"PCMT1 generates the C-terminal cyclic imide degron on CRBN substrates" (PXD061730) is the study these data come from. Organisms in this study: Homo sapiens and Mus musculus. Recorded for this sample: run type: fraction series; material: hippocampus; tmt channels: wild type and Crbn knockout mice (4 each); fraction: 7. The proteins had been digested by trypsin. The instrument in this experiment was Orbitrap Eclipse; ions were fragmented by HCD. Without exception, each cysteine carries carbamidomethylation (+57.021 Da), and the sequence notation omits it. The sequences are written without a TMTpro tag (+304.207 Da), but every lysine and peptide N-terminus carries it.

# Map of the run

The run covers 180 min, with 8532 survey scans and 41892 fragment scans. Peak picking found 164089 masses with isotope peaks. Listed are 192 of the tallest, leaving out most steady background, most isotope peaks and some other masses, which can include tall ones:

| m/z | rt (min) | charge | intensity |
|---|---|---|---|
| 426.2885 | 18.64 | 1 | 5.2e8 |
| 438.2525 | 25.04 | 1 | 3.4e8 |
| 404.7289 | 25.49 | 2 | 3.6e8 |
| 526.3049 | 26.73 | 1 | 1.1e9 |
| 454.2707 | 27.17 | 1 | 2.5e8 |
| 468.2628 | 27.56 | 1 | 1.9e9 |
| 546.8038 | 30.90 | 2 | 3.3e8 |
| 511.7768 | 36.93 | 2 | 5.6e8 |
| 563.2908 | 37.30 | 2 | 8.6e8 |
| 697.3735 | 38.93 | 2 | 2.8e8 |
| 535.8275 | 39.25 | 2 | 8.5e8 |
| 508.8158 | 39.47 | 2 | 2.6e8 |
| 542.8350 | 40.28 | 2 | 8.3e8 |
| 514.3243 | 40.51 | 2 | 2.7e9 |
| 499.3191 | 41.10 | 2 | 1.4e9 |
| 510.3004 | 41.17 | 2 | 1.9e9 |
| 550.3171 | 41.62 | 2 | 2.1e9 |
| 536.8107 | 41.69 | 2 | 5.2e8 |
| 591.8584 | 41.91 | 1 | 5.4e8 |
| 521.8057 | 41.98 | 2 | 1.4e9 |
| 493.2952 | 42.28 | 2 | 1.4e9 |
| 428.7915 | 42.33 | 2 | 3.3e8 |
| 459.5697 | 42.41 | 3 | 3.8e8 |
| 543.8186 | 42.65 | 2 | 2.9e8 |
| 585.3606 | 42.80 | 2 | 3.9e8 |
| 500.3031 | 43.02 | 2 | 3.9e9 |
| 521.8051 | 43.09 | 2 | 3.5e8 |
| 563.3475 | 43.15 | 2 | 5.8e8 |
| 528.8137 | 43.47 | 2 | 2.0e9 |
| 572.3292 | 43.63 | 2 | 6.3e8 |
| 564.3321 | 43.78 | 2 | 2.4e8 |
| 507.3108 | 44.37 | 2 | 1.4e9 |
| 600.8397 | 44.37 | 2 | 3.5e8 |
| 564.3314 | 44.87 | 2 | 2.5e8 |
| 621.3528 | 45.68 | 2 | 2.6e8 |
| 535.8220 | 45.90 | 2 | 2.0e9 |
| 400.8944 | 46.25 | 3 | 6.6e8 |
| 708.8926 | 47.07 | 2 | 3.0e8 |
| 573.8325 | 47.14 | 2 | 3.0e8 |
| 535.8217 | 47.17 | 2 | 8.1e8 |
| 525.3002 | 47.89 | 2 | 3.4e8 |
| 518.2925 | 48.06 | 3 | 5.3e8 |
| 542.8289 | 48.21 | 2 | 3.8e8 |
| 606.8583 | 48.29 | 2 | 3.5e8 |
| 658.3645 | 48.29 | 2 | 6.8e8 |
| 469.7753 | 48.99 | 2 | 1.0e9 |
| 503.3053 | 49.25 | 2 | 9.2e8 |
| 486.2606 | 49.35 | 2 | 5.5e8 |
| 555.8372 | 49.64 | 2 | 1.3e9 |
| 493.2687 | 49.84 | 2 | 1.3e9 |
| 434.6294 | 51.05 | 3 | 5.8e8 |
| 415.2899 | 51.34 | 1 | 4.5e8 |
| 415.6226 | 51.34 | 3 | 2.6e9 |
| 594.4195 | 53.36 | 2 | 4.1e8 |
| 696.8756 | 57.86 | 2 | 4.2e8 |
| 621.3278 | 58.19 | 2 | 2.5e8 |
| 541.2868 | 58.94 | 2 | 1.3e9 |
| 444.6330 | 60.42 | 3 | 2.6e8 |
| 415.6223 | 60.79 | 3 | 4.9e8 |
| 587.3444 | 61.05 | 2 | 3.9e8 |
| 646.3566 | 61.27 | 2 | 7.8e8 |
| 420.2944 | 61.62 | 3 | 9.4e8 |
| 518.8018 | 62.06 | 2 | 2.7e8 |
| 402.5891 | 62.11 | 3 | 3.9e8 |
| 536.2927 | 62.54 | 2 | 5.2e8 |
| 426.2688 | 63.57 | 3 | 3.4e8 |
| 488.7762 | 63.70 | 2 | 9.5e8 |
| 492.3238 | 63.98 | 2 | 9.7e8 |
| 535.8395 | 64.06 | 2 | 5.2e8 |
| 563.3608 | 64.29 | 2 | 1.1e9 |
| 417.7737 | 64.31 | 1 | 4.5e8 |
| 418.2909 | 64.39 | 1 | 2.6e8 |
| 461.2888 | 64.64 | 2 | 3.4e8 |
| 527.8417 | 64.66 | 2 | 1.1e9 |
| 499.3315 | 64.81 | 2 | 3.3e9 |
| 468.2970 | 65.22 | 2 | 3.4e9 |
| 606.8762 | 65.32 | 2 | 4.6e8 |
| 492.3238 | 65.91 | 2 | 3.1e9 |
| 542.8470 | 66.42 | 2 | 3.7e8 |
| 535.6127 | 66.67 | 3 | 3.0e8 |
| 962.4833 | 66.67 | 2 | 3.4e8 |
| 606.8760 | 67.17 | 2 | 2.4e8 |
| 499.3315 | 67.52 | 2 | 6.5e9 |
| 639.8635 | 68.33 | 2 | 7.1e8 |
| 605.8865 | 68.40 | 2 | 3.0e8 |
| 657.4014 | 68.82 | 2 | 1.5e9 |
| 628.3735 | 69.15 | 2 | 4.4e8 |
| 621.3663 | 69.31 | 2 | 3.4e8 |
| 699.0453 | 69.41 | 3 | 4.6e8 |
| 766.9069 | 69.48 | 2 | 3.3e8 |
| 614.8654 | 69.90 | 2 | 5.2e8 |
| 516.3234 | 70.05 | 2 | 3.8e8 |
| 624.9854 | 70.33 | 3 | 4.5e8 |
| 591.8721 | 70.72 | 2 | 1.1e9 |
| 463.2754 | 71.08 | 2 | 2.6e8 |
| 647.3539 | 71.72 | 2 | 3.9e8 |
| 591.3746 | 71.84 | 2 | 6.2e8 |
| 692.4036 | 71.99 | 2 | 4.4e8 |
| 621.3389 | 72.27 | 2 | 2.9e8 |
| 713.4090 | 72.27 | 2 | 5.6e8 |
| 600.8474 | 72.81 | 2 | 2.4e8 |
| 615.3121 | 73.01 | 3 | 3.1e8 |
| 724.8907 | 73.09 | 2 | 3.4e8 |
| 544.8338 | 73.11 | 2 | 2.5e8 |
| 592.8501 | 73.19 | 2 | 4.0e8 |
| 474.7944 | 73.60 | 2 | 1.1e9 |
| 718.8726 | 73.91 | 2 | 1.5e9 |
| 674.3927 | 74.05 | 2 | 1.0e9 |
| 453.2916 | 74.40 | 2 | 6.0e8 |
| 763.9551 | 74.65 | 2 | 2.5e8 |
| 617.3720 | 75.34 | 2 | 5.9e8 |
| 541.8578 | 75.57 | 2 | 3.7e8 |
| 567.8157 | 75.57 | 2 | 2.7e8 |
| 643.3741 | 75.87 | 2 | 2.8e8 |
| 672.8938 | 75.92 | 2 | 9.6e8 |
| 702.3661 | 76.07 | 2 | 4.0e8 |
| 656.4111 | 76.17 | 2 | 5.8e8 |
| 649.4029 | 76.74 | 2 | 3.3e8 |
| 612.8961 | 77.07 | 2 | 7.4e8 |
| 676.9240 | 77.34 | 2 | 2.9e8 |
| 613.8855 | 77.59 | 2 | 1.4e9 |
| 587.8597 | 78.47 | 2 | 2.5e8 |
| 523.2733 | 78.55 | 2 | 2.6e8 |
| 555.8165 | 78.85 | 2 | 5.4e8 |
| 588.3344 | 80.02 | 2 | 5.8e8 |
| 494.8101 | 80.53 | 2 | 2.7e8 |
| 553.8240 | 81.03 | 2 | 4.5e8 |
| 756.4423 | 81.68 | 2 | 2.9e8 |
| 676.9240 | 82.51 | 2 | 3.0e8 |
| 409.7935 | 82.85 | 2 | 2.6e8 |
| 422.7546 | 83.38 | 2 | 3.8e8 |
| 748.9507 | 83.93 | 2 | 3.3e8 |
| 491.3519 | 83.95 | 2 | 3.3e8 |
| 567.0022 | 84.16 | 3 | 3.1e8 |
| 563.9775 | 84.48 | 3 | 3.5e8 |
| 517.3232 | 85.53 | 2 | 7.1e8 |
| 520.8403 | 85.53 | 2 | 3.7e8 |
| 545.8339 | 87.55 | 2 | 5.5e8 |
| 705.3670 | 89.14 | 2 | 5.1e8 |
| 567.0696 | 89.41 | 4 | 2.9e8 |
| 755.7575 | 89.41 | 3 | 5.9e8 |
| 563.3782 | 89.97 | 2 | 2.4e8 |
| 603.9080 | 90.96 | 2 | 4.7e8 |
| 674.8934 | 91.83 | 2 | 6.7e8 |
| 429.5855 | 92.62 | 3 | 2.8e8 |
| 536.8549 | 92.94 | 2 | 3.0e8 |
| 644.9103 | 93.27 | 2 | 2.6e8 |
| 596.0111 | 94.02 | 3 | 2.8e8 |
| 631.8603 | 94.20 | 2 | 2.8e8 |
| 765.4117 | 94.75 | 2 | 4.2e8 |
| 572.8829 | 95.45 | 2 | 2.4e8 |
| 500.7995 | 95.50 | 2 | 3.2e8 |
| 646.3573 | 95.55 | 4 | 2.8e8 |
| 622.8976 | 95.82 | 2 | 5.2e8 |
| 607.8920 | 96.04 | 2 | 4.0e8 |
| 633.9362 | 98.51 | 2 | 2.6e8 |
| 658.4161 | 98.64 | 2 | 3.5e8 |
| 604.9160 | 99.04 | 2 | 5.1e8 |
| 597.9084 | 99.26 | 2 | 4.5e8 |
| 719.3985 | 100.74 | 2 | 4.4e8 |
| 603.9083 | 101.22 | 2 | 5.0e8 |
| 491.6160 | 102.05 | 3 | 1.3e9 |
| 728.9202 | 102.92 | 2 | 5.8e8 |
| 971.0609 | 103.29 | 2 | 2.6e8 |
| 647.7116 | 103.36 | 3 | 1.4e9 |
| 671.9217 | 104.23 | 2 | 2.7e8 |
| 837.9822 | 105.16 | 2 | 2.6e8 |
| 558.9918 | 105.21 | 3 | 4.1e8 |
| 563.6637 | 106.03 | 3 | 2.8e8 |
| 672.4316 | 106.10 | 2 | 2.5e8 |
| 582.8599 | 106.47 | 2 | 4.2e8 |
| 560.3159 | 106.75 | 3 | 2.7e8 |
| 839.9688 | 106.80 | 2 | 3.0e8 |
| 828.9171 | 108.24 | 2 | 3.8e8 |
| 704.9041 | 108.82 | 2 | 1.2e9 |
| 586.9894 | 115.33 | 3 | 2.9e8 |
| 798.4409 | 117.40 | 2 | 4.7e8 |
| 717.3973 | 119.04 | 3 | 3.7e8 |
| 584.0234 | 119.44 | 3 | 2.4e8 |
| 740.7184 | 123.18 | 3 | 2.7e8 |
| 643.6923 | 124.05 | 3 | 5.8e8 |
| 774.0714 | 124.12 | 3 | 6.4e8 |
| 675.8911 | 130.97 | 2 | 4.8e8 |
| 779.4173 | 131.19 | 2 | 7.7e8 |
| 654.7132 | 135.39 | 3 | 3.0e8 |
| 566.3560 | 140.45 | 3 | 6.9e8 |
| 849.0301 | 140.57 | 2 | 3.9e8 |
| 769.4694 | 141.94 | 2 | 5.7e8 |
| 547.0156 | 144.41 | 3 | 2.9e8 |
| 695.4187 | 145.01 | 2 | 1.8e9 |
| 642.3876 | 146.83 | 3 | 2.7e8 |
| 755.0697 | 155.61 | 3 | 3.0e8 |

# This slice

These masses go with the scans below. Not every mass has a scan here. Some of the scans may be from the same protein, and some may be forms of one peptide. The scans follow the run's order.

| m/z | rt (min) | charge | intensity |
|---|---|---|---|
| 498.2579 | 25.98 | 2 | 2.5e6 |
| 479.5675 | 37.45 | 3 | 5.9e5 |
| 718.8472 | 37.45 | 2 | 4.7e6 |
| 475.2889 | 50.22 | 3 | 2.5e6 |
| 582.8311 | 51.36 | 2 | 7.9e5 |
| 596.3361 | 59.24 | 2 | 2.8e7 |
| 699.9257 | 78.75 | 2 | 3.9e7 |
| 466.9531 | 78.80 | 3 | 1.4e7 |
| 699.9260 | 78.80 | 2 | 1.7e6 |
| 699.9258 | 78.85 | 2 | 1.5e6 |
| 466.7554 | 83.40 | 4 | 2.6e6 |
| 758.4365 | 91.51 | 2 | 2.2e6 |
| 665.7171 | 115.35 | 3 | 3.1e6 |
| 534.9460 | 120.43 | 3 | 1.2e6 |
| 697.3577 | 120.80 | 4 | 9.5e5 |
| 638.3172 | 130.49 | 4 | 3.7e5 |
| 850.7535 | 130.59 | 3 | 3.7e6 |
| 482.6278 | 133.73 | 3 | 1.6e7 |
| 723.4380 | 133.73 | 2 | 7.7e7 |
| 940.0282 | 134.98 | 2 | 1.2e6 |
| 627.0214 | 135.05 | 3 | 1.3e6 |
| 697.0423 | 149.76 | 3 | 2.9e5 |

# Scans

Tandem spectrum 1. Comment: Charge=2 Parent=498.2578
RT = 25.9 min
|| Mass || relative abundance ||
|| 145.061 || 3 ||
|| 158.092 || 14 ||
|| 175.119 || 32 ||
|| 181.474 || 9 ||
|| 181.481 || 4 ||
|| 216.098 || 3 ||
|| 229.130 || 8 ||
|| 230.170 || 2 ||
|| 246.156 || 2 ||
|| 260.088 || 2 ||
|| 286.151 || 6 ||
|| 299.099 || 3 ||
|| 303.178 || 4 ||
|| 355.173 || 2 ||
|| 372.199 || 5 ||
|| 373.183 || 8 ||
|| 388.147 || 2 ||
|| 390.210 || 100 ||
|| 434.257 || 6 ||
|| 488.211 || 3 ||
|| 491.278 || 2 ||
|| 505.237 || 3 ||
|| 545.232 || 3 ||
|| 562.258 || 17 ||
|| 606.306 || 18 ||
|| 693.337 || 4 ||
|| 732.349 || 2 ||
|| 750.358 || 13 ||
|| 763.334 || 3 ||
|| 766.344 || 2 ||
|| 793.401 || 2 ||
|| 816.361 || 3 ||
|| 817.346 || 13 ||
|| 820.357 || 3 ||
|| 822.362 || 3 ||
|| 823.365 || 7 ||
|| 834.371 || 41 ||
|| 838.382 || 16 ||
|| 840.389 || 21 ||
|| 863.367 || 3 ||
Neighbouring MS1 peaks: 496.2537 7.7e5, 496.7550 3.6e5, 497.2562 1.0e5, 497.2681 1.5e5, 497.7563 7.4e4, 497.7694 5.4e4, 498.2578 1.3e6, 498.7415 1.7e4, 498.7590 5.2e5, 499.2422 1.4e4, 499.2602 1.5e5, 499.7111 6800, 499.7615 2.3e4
Hits:
1. EGDSGAR: 99%
From: Thrombospondin type-1 domain-containing protein 7A (Thsd7a, Q69ZU6) (or a close relative)
Peak labels: y1 at 175.119 | y2 at 246.156 | y3 at 303.178 | y4 at 390.210 | y5 at 505.237 | y6 at 562.258 | b1 at 434.257 | b2 at 491.278 | b3 at 606.306 | b4 at 693.337 | b5 at 750.358 | y1-NH3 at 158.092 | y2-NH3 at 229.130 | y3-NH3 at 286.151 | y4-H2O at 372.199 | y4-NH3 at 373.183 | y5-NH3 at 488.211 | y6-NH3 at 545.232 | b5-H2O at 732.349 | int. SG at 145.061 | int. SGA at 216.098 | int. GDS at 260.088

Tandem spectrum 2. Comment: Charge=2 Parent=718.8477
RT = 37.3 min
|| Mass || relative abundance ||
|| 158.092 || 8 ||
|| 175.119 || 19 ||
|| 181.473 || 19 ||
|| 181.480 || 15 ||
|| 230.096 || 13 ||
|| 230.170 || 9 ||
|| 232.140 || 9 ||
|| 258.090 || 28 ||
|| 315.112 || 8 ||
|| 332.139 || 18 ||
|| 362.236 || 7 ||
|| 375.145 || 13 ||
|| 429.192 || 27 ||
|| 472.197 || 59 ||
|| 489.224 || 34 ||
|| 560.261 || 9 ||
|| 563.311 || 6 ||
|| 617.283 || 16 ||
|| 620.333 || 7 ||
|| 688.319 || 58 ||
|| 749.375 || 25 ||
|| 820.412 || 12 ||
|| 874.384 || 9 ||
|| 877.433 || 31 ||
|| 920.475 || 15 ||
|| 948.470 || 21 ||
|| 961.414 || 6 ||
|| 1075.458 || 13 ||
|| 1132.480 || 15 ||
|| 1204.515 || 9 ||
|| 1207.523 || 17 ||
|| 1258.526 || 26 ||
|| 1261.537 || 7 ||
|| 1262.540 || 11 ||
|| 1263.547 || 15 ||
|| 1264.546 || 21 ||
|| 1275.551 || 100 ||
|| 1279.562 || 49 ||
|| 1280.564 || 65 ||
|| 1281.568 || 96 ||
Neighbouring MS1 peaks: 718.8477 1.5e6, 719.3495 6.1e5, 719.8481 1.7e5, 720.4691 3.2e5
Hits:
1. GGGSGEAGAPCGR: 99%
From: Synaptotagmin-3 (Syt3, O35681)
Peak labels: y1 at 175.119 | y2 at 232.140 | y4 at 489.224 | y5 at 560.261 | y6 at 617.283 | y7 at 688.319 | y9 at 874.384 | y10 at 961.414 | y12 at 1075.458 | b1 at 362.236 | b4 at 563.311 | b5 at 620.333 | b6 at 749.375 | b7 at 820.412 | b8 at 877.433 | b9 at 948.470 | y1-NH3 at 158.092 | y3-NH3 at 375.145 | y4-NH3 at 472.197 | a9 at 920.475 | int. PCG at 315.112

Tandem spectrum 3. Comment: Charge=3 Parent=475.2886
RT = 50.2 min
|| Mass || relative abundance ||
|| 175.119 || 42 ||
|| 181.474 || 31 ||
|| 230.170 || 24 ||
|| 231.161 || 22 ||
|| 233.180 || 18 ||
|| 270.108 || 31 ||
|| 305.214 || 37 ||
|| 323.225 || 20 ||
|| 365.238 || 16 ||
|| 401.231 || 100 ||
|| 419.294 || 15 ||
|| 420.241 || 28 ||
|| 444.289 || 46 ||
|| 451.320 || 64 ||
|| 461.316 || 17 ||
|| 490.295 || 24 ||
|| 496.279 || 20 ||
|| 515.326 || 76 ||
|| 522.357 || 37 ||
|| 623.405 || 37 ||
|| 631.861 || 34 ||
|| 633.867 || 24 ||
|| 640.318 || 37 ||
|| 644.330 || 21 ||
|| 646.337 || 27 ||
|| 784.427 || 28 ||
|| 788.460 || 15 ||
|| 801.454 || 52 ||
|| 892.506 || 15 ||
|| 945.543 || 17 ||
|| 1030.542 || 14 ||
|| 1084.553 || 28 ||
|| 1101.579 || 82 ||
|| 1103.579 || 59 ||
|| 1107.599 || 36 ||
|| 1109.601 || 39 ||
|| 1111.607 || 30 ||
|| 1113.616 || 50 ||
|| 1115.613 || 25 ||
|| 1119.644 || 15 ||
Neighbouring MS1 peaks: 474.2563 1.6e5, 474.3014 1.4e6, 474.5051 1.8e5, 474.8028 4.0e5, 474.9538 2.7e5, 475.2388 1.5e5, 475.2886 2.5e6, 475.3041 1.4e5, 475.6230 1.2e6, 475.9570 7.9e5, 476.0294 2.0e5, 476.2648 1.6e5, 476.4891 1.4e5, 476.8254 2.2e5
Hits:
1. RAPGDTAK: 99%
From: Peroxisomal biogenesis factor 19 (Pex19, Q8VCI5)
Peak labels: y1 at 451.320 | y2 at 522.357 | y3 at 623.405 | y6 at 892.506 | b1 at 461.316 | b1++ at 231.161 | b5 at 801.454 | b5++ at 401.231 | b2-NH3 at 515.326 | b5-NH3 at 784.427 | int. PGD at 270.108 | tag ion at 305.214

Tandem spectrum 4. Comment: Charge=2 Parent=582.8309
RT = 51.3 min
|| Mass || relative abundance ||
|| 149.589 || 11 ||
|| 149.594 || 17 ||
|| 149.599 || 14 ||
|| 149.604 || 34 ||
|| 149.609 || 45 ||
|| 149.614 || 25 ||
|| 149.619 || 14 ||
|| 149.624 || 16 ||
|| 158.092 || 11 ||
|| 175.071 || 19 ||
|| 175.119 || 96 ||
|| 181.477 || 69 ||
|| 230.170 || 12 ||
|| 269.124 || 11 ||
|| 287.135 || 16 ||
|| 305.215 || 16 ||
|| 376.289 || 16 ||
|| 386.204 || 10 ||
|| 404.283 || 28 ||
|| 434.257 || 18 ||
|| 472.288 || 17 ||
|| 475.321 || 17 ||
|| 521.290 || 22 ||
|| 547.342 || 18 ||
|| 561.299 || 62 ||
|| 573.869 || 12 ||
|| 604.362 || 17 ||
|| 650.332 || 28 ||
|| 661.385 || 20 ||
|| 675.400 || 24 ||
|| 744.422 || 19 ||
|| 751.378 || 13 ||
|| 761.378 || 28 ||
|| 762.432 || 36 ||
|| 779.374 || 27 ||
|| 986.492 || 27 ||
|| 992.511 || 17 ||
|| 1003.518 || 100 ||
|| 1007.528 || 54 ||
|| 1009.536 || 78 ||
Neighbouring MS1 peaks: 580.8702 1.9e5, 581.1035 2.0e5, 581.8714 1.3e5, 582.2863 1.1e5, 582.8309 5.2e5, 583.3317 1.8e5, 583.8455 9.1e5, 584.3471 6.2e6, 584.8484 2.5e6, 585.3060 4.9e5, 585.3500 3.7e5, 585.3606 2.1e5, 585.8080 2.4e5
Hits:
1. VAEGTVER: 99%
From: Zinc fingers and homeoboxes protein 2 (Zhx2, Q8C0C0)
Peak labels: y1 at 175.119 | y5 at 561.299 | y7 at 761.378 | b1 at 404.283 | b2 at 475.321 | b3 at 604.362 | b4 at 661.385 | b5 at 762.432 | y1-NH3 at 158.092 | y2-NH3 at 287.135 | y3-NH3 at 386.204 | b5-H2O at 744.422 | a1 at 376.289 | tag ion at 305.215

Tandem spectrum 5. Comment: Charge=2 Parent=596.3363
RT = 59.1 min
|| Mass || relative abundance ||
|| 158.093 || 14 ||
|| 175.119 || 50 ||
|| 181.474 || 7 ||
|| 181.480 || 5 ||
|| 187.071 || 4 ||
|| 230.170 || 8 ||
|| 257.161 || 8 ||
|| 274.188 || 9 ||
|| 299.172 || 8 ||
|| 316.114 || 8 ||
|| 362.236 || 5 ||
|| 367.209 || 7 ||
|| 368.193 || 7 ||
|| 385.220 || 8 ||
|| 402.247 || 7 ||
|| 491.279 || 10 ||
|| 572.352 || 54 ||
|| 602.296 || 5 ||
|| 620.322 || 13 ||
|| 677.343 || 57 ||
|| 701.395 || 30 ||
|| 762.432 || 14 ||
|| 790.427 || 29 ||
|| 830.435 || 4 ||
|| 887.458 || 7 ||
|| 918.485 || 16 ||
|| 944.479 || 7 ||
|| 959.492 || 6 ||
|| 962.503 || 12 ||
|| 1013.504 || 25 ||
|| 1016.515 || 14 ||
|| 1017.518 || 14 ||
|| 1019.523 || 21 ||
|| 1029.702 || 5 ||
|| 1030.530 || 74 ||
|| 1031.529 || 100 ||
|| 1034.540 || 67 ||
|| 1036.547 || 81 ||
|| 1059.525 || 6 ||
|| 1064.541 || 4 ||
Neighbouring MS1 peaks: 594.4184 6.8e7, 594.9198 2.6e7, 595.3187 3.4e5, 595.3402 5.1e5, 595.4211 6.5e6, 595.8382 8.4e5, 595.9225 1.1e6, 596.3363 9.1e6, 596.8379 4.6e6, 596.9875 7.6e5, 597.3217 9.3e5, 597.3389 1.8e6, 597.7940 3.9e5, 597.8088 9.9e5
Hits:
1. GEEGIQVR: 99%
From: Thrombospondin type-1 domain-containing protein 7A (Thsd7a, Q69ZU6)
Peak labels: y1 at 175.119 | y2 at 274.188 | y3 at 402.247 | y5 at 572.352 | y6 at 701.395 | y7 at 830.435 | b1 at 362.236 | b2 at 491.279 | b3 at 620.322 | b4 at 677.343 | b5 at 790.427 | b6 at 918.485 | y1-NH3 at 158.093 | y2-NH3 at 257.161 | y3-NH3 at 385.220 | a5 at 762.432 | int. GIQ at 299.172 | int. EEG at 316.114

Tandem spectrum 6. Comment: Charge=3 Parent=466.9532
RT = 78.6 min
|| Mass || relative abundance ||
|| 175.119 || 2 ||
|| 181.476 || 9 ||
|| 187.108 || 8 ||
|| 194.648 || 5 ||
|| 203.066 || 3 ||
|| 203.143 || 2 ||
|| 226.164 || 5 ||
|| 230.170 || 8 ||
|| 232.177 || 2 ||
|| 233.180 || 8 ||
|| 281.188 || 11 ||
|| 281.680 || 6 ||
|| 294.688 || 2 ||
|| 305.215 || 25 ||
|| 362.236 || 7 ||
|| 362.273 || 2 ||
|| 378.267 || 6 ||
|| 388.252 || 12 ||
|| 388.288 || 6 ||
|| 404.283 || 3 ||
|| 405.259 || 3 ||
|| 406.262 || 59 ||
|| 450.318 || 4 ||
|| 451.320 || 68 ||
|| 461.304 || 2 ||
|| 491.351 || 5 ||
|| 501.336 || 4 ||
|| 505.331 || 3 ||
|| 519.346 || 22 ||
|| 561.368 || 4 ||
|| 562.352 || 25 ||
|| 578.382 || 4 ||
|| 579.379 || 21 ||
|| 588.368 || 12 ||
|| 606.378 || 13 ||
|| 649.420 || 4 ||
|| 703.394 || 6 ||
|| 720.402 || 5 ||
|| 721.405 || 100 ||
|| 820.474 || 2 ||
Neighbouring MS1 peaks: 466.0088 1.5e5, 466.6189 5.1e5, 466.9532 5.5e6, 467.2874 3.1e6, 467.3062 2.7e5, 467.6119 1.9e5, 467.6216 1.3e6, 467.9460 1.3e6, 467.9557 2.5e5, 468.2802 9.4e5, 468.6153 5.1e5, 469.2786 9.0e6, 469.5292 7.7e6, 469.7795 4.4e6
Hits:
1. TLSDVQK: 99%
From: Choline transporter-like protein 1 (Slc44a1, Q6X893)
Peak labels: y1 at 451.320 | y1++ at 226.164 | y2 at 579.379 | b1 at 406.262 | b2 at 519.346 | b3 at 606.378 | b4 at 721.405 | b5 at 820.474 | y2-H2O at 561.368 | y2-NH3 at 562.352 | y2-NH3++ at 281.680 | b2-H2O at 501.336 | b3-H2O at 588.368 | b4-H2O at 703.394 | a1 at 378.267 | a2 at 491.351 | a3 at 578.382 | int. SD at 203.066 | tag ion at 305.215

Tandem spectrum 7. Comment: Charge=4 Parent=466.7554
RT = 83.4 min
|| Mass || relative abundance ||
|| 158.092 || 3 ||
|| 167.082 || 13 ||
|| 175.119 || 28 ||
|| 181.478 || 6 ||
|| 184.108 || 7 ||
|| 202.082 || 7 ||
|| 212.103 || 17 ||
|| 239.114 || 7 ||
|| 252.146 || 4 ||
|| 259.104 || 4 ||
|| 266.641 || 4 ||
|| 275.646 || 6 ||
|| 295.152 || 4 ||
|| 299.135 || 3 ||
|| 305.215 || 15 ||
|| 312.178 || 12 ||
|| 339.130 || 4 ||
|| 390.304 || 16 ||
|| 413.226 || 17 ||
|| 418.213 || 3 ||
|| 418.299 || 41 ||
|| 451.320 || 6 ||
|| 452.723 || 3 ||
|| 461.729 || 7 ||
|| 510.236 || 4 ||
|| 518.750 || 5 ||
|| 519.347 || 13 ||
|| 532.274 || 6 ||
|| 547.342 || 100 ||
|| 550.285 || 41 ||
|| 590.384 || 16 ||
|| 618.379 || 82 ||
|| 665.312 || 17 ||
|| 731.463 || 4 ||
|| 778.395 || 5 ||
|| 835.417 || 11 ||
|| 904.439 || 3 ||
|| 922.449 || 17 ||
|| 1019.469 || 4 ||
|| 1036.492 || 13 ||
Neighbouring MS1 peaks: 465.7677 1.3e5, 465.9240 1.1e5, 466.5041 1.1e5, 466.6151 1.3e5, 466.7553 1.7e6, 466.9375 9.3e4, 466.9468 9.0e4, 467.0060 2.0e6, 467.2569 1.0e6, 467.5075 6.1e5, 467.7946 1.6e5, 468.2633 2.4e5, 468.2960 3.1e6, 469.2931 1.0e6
Hits:
1. LEAIPNSGLDHTHR: 99%
From: Choline transporter-like protein 1 (Slc44a1, Q6X893)
Peak labels: y1 at 175.119 | y2 at 312.178 | y3 at 413.226 | y4 at 550.285 | y4++ at 275.646 | y5 at 665.312 | y6 at 778.395 | y7 at 835.417 | y7++ at 418.213 | y8 at 922.449 | y8++ at 461.729 | y9 at 1036.492 | y9++ at 518.750 | b1 at 418.299 | b2 at 547.342 | b3 at 618.379 | b4 at 731.463 | y1-NH3 at 158.092 | y2-NH3 at 295.152 | y4-H2O at 532.274 | y4-H2O++ at 266.641 | y8-H2O at 904.439 | y8-H2O++ at 452.723 | y9-NH3 at 1019.469 | y9-NH3++ at 510.236 | a1 at 390.304 | a2 at 519.347 | a3 at 590.384 | int. PN-CO at 184.108 | int. NS at 202.082 | int. PN at 212.103 | int. HT at 239.114 | int. NSG at 259.104 | int. PNS at 299.135 | tag ion at 305.215

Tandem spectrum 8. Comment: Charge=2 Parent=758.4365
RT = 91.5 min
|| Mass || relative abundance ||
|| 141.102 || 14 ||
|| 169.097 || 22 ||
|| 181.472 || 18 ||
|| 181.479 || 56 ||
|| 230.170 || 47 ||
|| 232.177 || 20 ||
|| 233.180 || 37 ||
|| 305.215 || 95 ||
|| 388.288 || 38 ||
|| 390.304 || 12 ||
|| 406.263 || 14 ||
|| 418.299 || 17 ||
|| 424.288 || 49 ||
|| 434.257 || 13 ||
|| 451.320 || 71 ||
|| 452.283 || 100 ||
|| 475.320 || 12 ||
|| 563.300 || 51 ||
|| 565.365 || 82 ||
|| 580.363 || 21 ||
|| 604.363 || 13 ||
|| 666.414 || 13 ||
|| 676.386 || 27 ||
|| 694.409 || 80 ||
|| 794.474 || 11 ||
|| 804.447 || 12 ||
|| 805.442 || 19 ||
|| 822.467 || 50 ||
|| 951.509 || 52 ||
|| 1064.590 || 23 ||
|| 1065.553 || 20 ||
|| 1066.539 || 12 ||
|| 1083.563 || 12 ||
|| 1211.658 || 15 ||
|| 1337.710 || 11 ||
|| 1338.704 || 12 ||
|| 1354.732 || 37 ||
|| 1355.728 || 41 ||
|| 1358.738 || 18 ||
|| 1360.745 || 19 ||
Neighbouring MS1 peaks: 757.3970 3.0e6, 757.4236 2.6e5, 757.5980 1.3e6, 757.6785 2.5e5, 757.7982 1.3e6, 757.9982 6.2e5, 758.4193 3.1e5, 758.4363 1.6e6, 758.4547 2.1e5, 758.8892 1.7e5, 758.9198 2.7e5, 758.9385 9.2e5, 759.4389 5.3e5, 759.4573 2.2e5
Hits:
1. FIENQEK: 90%
From: Uncharacterized bromodomain-containing protein 10 (BRD10, Q5HYC2, Homo sapiens)
Peak labels: y1 at 451.320 | y2 at 580.363 | y4 at 822.467 | y5 at 951.509 | y6 at 1064.590 | b1 at 452.283 | b2 at 565.365 | b3 at 694.409 | b6 at 1065.553 | y4-H2O at 804.447 | y4-NH3 at 805.442 | a1 at 424.288 | a3 at 666.414 | tag ion at 305.215

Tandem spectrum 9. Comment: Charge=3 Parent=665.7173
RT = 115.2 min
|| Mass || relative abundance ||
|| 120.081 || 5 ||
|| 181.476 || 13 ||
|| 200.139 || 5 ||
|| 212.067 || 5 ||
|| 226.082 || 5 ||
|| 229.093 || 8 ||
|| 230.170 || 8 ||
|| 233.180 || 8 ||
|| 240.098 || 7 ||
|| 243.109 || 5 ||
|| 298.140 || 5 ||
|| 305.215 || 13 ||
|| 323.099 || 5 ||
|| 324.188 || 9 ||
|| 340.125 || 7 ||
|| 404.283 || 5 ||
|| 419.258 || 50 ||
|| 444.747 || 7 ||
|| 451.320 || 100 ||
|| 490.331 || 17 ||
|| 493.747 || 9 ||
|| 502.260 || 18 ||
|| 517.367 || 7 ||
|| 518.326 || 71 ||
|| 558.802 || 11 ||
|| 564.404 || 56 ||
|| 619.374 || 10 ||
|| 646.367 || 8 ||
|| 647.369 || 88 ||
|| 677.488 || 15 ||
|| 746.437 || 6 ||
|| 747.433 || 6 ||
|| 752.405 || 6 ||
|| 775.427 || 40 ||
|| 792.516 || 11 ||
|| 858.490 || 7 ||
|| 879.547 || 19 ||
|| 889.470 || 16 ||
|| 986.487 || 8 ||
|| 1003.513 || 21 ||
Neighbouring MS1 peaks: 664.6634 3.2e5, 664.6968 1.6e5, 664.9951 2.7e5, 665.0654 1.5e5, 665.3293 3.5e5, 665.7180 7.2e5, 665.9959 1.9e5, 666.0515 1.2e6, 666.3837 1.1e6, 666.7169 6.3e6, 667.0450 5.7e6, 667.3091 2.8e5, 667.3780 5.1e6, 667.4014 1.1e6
Hits:
1. NVEQNNLSDLIK: 99%
From: RNA N(6)-adenosine-methyltransferase METTL16 (Mettl16, Q9CQG2)
Peak labels: y1 at 451.320 | y2 at 564.404 | y3 at 677.488 | y4 at 792.516 | y5 at 879.547 | b1 at 419.258 | b2 at 518.326 | b3 at 647.369 | b4 at 775.427 | b5 at 889.470 | b6 at 1003.513 | b6-NH3 at 986.487 | a2 at 490.331 | a3 at 619.374 | a4 at 747.433 | int. NN at 229.093 | int. QN at 243.109 | tag ion at 305.215

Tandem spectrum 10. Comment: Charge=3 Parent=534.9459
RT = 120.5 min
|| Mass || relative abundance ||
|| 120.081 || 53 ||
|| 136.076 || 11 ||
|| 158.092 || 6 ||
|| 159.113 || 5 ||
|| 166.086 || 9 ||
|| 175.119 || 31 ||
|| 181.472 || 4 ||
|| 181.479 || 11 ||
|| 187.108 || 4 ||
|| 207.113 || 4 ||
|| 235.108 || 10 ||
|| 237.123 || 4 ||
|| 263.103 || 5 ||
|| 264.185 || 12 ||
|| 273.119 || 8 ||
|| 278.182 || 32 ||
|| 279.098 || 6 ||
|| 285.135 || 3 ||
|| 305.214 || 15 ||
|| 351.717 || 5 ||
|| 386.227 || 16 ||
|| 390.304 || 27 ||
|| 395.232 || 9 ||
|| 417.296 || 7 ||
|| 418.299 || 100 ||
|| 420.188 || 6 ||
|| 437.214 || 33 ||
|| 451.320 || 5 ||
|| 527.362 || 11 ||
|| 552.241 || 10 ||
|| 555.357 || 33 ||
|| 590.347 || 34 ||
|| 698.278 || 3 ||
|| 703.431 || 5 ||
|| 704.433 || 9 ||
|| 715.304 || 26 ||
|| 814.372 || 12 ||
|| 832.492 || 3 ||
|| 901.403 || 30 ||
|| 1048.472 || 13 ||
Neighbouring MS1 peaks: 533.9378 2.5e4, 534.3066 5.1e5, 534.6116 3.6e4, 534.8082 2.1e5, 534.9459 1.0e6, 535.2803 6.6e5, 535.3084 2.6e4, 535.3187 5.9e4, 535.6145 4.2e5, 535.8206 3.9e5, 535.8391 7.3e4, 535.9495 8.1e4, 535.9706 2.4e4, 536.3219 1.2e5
Hits:
1. LHFSVYDFDR: 99%
From: Synaptotagmin-3 (Syt3, O35681) (or a close relative)
Peak labels: y1 at 175.119 | y3 at 437.214 | y4 at 552.241 | y5 at 715.304 | y6 at 814.372 | y7 at 901.403 | y8 at 1048.472 | b1 at 418.299 | b2 at 555.357 | b2++ at 278.182 | b3++ at 351.717 | b4++ at 395.232 | y1-NH3 at 158.092 | y2-NH3 at 273.119 | y3-NH3 at 420.188 | y5-NH3 at 698.278 | b4-H2O++ at 386.227 | a1 at 390.304 | a2 at 527.362 | int. SV-CO at 159.113 | int. SV at 187.108 | int. FS-CO at 207.113 | int. FS at 235.108 | int. DF at 263.103 | int. YD at 279.098 | int. HF at 285.135 | imm(F) at 120.081 | imm(Y) at 136.076 | tag ion at 305.214

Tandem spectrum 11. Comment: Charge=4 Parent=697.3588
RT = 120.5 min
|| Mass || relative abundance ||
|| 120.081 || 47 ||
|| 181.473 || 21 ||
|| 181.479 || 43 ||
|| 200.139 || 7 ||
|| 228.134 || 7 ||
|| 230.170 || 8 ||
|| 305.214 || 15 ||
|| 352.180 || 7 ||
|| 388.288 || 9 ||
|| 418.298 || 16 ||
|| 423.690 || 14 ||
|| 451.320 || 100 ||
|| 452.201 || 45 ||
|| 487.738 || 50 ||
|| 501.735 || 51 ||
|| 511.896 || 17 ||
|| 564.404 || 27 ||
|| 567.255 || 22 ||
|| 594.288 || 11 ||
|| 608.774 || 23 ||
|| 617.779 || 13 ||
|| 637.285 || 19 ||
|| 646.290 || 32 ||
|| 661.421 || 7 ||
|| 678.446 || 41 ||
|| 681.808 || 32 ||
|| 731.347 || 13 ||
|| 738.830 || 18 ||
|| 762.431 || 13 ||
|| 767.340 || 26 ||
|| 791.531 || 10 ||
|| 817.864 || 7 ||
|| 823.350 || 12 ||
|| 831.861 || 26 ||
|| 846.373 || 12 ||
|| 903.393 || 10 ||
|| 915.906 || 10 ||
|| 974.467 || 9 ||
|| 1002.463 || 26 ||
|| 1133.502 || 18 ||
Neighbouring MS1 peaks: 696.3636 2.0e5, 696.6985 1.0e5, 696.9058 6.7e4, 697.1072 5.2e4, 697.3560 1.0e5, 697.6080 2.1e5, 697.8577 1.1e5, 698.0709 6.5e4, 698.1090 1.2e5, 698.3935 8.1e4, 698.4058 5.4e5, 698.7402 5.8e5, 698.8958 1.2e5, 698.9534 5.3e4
Hits:
1. CEHDGVMTGANGEVSFINIK: 99%
From: Eukaryotic translation initiation factor 3 subunit D (Eif3d, O70194)
Peak labels: y1 at 451.320 | y2 at 564.404 | y3 at 678.446 | y4 at 791.531 | b2 at 594.288 | b3 at 731.347 | b4 at 846.373 | b4++ at 423.690 | b5 at 903.393 | b5++ at 452.201 | b6 at 1002.463 | b6++ at 501.735 | b7 at 1133.502 | b7++ at 567.255 | b8++ at 617.779 | b9++ at 646.290 | b10++ at 681.808 | b11++ at 738.830 | b12++ at 767.340 | b13++ at 831.861 | y3-NH3 at 661.421 | b8-H2O++ at 608.774 | b9-H2O++ at 637.285 | b13-NH3++ at 823.350 | b15-H2O++ at 915.906 | a6 at 974.467 | int. IN-CO at 200.139 | int. IN at 228.134 | imm(F) at 120.081 | tag ion at 305.214

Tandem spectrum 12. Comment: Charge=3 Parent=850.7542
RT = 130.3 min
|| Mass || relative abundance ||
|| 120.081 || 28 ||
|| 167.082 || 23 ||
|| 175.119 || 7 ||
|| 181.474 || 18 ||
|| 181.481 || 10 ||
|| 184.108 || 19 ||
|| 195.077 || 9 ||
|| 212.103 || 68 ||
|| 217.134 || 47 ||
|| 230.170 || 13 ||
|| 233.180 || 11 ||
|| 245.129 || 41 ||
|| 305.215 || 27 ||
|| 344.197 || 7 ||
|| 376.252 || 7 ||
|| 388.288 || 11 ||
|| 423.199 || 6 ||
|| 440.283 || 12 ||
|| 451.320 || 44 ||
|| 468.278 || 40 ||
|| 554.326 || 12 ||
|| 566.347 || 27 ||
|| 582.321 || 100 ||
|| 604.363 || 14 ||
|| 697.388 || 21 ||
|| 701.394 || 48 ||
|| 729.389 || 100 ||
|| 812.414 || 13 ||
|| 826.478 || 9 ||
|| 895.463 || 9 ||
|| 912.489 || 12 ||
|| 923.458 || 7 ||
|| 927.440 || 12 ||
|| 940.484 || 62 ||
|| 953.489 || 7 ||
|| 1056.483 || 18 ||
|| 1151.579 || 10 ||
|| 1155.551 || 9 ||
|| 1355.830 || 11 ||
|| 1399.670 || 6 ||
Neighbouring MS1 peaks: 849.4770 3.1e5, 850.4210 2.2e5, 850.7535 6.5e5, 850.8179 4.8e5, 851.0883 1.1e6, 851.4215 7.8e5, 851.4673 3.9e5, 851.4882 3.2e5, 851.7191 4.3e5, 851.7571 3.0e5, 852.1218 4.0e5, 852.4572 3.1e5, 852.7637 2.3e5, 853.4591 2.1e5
Hits:
1. YNFPNPNPFVEDDMDK: 99%
From: Eukaryotic translation initiation factor 3 subunit D (Eif3d, O70194)
Peak labels: y1 at 451.320 | y2 at 566.347 | y3 at 697.388 | y4 at 812.414 | y5 at 927.440 | y6 at 1056.483 | y7 at 1155.551 | y9 at 1399.670 | b1 at 468.278 | b2 at 582.321 | b3 at 729.389 | b5 at 940.484 | b7 at 1151.579 | b5-NH3 at 923.458 | a1 at 440.283 | a2 at 554.326 | a3 at 701.394 | a5 at 912.489 | int. PN-CO at 184.108 | int. PN at 212.103 | int. FP-CO at 217.134 | int. FP at 245.129 | int. PFV at 344.197 | int. PNPN at 423.199 | imm(F) at 120.081 | tag ion at 305.215

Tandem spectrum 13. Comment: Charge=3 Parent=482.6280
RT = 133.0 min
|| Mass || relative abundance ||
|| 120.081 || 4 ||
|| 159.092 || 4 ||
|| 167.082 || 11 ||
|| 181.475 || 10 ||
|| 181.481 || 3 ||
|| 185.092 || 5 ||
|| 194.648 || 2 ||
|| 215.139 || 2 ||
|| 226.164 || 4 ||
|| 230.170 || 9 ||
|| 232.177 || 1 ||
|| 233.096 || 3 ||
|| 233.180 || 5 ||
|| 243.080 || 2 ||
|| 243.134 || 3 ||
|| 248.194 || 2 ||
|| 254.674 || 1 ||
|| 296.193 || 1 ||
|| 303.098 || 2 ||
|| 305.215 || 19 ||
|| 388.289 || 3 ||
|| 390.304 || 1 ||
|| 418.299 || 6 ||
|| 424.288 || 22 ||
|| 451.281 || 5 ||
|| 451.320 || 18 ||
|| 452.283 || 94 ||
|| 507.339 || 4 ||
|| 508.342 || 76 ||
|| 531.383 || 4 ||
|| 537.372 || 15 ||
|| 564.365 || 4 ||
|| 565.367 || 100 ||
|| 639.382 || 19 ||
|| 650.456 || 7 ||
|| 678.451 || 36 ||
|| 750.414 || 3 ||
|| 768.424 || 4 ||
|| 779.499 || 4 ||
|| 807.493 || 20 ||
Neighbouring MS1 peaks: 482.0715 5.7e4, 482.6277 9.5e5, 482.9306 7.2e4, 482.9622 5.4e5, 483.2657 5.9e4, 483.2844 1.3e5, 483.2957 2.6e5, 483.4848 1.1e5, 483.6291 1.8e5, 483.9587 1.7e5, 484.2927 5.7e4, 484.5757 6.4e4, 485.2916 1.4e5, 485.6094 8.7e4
Hits:
1. FLLEMGK: 99%
From: Synaptic vesicle glycoprotein 2B (Sv2b, Q8BG39)
Peak labels: y1 at 451.320 | y1++ at 226.164 | y2 at 508.342 | y2++ at 254.674 | y3 at 639.382 | y4 at 768.424 | b1 at 452.283 | b2 at 565.367 | b3 at 678.451 | b4 at 807.493 | y4-H2O at 750.414 | a1 at 424.288 | a2 at 537.372 | a3 at 650.456 | a4 at 779.499 | int. LE-CO at 215.139 | int. LE at 243.134 | imm(F) at 120.081 | tag ion at 305.215

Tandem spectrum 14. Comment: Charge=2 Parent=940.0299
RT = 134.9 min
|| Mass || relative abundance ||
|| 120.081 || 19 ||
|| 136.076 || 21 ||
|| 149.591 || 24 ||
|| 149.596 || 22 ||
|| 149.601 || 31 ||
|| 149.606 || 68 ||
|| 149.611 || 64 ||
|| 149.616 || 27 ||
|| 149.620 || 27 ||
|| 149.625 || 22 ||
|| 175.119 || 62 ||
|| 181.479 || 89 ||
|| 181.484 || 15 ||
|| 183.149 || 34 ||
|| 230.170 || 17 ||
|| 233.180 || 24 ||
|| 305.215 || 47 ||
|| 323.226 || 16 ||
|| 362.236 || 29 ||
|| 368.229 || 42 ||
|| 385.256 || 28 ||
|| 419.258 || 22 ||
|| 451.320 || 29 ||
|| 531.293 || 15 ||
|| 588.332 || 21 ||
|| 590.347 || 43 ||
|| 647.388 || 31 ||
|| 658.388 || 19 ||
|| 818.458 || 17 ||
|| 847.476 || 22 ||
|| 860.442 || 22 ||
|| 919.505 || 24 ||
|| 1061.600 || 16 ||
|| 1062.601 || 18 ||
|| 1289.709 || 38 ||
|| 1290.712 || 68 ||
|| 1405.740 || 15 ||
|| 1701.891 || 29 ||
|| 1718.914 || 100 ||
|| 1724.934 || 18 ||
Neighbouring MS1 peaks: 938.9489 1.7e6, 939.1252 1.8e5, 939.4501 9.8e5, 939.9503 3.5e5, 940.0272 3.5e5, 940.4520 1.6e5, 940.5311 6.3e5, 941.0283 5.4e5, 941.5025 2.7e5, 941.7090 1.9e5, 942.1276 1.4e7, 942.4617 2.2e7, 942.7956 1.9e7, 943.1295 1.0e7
Hits:
1. GIDVETIAEVYPIR: 99%
From: Phosphorylase b kinase regulatory subunit alpha, skeletal muscle isoform (Phka1, P18826)
Peak labels: y1 at 175.119 | y3 at 385.256 | y5 at 647.388 | y9 at 1061.600 | y11 at 1289.709 | b1 at 362.236 | b3 at 590.347 | b5 at 818.458 | b6 at 919.505 | y3-NH3 at 368.229 | imm(Y) at 136.076 | tag ion at 305.215 | y9 isotope at 1062.601

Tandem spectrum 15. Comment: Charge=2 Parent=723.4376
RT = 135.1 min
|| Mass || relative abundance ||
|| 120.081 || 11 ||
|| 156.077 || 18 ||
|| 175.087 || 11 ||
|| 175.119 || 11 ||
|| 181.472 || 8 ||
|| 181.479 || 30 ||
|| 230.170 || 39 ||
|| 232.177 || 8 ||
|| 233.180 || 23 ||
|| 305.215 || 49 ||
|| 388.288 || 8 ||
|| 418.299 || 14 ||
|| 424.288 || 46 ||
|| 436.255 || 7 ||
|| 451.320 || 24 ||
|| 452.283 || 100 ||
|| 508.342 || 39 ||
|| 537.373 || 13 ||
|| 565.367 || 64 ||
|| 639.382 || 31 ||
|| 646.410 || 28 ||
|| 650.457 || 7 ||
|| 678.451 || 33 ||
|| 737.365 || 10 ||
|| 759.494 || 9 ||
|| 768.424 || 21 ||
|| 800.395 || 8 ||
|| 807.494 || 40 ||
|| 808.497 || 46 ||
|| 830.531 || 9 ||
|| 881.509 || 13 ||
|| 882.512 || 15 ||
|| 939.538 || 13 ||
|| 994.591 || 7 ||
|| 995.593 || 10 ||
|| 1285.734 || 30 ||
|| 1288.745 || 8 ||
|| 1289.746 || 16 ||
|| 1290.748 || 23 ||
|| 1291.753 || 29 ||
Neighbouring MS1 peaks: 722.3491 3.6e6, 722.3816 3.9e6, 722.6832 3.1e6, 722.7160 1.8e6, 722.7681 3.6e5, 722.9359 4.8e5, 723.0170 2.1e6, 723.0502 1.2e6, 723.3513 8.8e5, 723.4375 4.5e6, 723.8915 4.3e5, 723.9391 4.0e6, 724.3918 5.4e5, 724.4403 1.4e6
Same neutral mass as scan 13, in a different charge state, but 2 min later. Recurring here: scan 13's b1, b2, b3, b4, y1, y2, y3 and y4.
Hits:
1. FLLEMGK: 99%
From: Synaptic vesicle glycoprotein 2B (Sv2b, Q8BG39)
Peak labels: y1 at 451.320 | y2 at 508.342 | y3 at 639.382 | y4 at 768.424 | y5 at 881.509 | y6 at 994.591 | b1 at 452.283 | b2 at 565.367 | b3 at 678.451 | b4 at 807.494 | a1 at 424.288 | a2 at 537.373 | a3 at 650.457 | imm(F) at 120.081 | tag ion at 305.215

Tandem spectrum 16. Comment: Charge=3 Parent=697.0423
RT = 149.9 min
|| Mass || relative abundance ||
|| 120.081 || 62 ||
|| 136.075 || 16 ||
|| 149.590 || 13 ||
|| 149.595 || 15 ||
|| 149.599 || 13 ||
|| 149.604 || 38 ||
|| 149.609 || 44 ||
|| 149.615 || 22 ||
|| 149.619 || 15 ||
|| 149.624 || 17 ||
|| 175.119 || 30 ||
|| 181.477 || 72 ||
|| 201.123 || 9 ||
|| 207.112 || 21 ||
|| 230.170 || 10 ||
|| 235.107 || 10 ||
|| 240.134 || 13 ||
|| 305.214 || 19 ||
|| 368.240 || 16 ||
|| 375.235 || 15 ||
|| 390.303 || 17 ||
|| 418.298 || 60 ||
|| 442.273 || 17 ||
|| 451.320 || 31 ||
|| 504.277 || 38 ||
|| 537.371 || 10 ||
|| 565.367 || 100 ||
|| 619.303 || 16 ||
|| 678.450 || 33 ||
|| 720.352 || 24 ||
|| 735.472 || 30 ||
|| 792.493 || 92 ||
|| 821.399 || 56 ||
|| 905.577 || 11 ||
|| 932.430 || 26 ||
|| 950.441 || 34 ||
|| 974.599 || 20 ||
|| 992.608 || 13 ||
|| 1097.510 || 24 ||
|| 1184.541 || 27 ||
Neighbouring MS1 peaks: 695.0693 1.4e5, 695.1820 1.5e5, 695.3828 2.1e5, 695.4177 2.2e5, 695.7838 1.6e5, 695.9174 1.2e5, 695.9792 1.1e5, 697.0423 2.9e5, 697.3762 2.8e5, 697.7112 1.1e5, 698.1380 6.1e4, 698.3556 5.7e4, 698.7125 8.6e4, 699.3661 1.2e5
Hits:
1. LFIGGLSFETTDESLR: 99%
From: Heterogeneous nuclear ribonucleoprotein A1 (Hnrnpa1, P49312) (or a close relative)
Peak labels: y1 at 175.119 | y3 at 375.235 | y4 at 504.277 | y5 at 619.303 | y6 at 720.352 | y7 at 821.399 | y8 at 950.441 | y9 at 1097.510 | y10 at 1184.541 | b1 at 418.298 | b2 at 565.367 | b3 at 678.450 | b4 at 735.472 | b5 at 792.493 | b6 at 905.577 | b7 at 992.608 | y8-H2O at 932.430 | b7-H2O at 974.599 | a1 at 390.303 | a2 at 537.371 | int. LS at 201.123 | int. SF-CO at 207.112 | int. SF at 235.107 | imm(F) at 120.081 | tag ion at 305.214

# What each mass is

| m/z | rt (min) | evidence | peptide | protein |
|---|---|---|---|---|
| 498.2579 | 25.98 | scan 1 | EGDSGAR | Thsd7a (or a close relative) |
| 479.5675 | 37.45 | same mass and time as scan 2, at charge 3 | GGGSGEAGAPCGR | Syt3 |
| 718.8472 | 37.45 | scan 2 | GGGSGEAGAPCGR | Syt3 |
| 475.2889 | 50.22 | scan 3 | RAPGDTAK | Pex19 |
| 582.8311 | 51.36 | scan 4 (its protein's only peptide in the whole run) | VAEGTVER | Zhx2 (rests on one peptide) |
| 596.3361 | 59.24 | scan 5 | GEEGIQVR | Thsd7a |
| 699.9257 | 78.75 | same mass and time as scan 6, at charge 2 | TLSDVQK | Slc44a1 |
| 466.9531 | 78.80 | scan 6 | TLSDVQK | Slc44a1 |
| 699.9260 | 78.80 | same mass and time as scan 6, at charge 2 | TLSDVQK | Slc44a1 |
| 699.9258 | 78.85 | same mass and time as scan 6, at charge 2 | TLSDVQK | Slc44a1 |
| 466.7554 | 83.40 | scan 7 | LEAIPNSGLDHTHR | Slc44a1 |
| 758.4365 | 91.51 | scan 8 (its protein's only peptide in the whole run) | FIENQEK | BRD10 (rests on one peptide) |
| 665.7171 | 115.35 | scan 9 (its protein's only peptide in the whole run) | NVEQNNLSDLIK | Mettl16 (rests on one peptide) |
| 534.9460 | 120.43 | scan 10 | LHFSVYDFDR | Syt3 (or a close relative) |
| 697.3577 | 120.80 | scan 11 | CEHDGVMTGANGEVSFINIK | Eif3d |
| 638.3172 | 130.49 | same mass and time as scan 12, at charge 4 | YNFPNPNPFVEDDMDK | Eif3d |
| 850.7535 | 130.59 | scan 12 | YNFPNPNPFVEDDMDK | Eif3d |
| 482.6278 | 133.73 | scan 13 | FLLEMGK | Sv2b |
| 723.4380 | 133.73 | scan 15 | FLLEMGK | Sv2b |
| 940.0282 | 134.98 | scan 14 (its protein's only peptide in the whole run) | GIDVETIAEVYPIR | Phka1 (rests on one peptide) |
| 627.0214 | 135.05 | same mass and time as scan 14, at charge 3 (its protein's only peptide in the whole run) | GIDVETIAEVYPIR | Phka1 (rests on one peptide) |
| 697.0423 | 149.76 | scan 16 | LFIGGLSFETTDESLR | Hnrnpa1 (or a close relative) |

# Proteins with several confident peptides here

- Scans 1 and 5: 2 peptides of Thrombospondin type-1 domain-containing protein 7A (Thsd7a, Q69ZU6). These scans cover residues 138-145 and 778-784 of its 1645 residues. 1 of the peptides could also come from a close relative.
- Scans 2 and 10: 2 peptides of Synaptotagmin-3 (Syt3, O35681). These scans cover residues 287-299 and 379-388 of its 587 residues. 1 of the peptides could also come from a close relative.
- Scans 6 and 7: 2 peptides of Choline transporter-like protein 1 (Slc44a1, Q6X893). These scans cover residues 75-88 and 123-129 of its 653 residues.
- Scans 11 and 12: 2 peptides of Eukaryotic translation initiation factor 3 subunit D (Eif3d, O70194). These scans cover residues 335-350 and 375-394 of its 548 residues.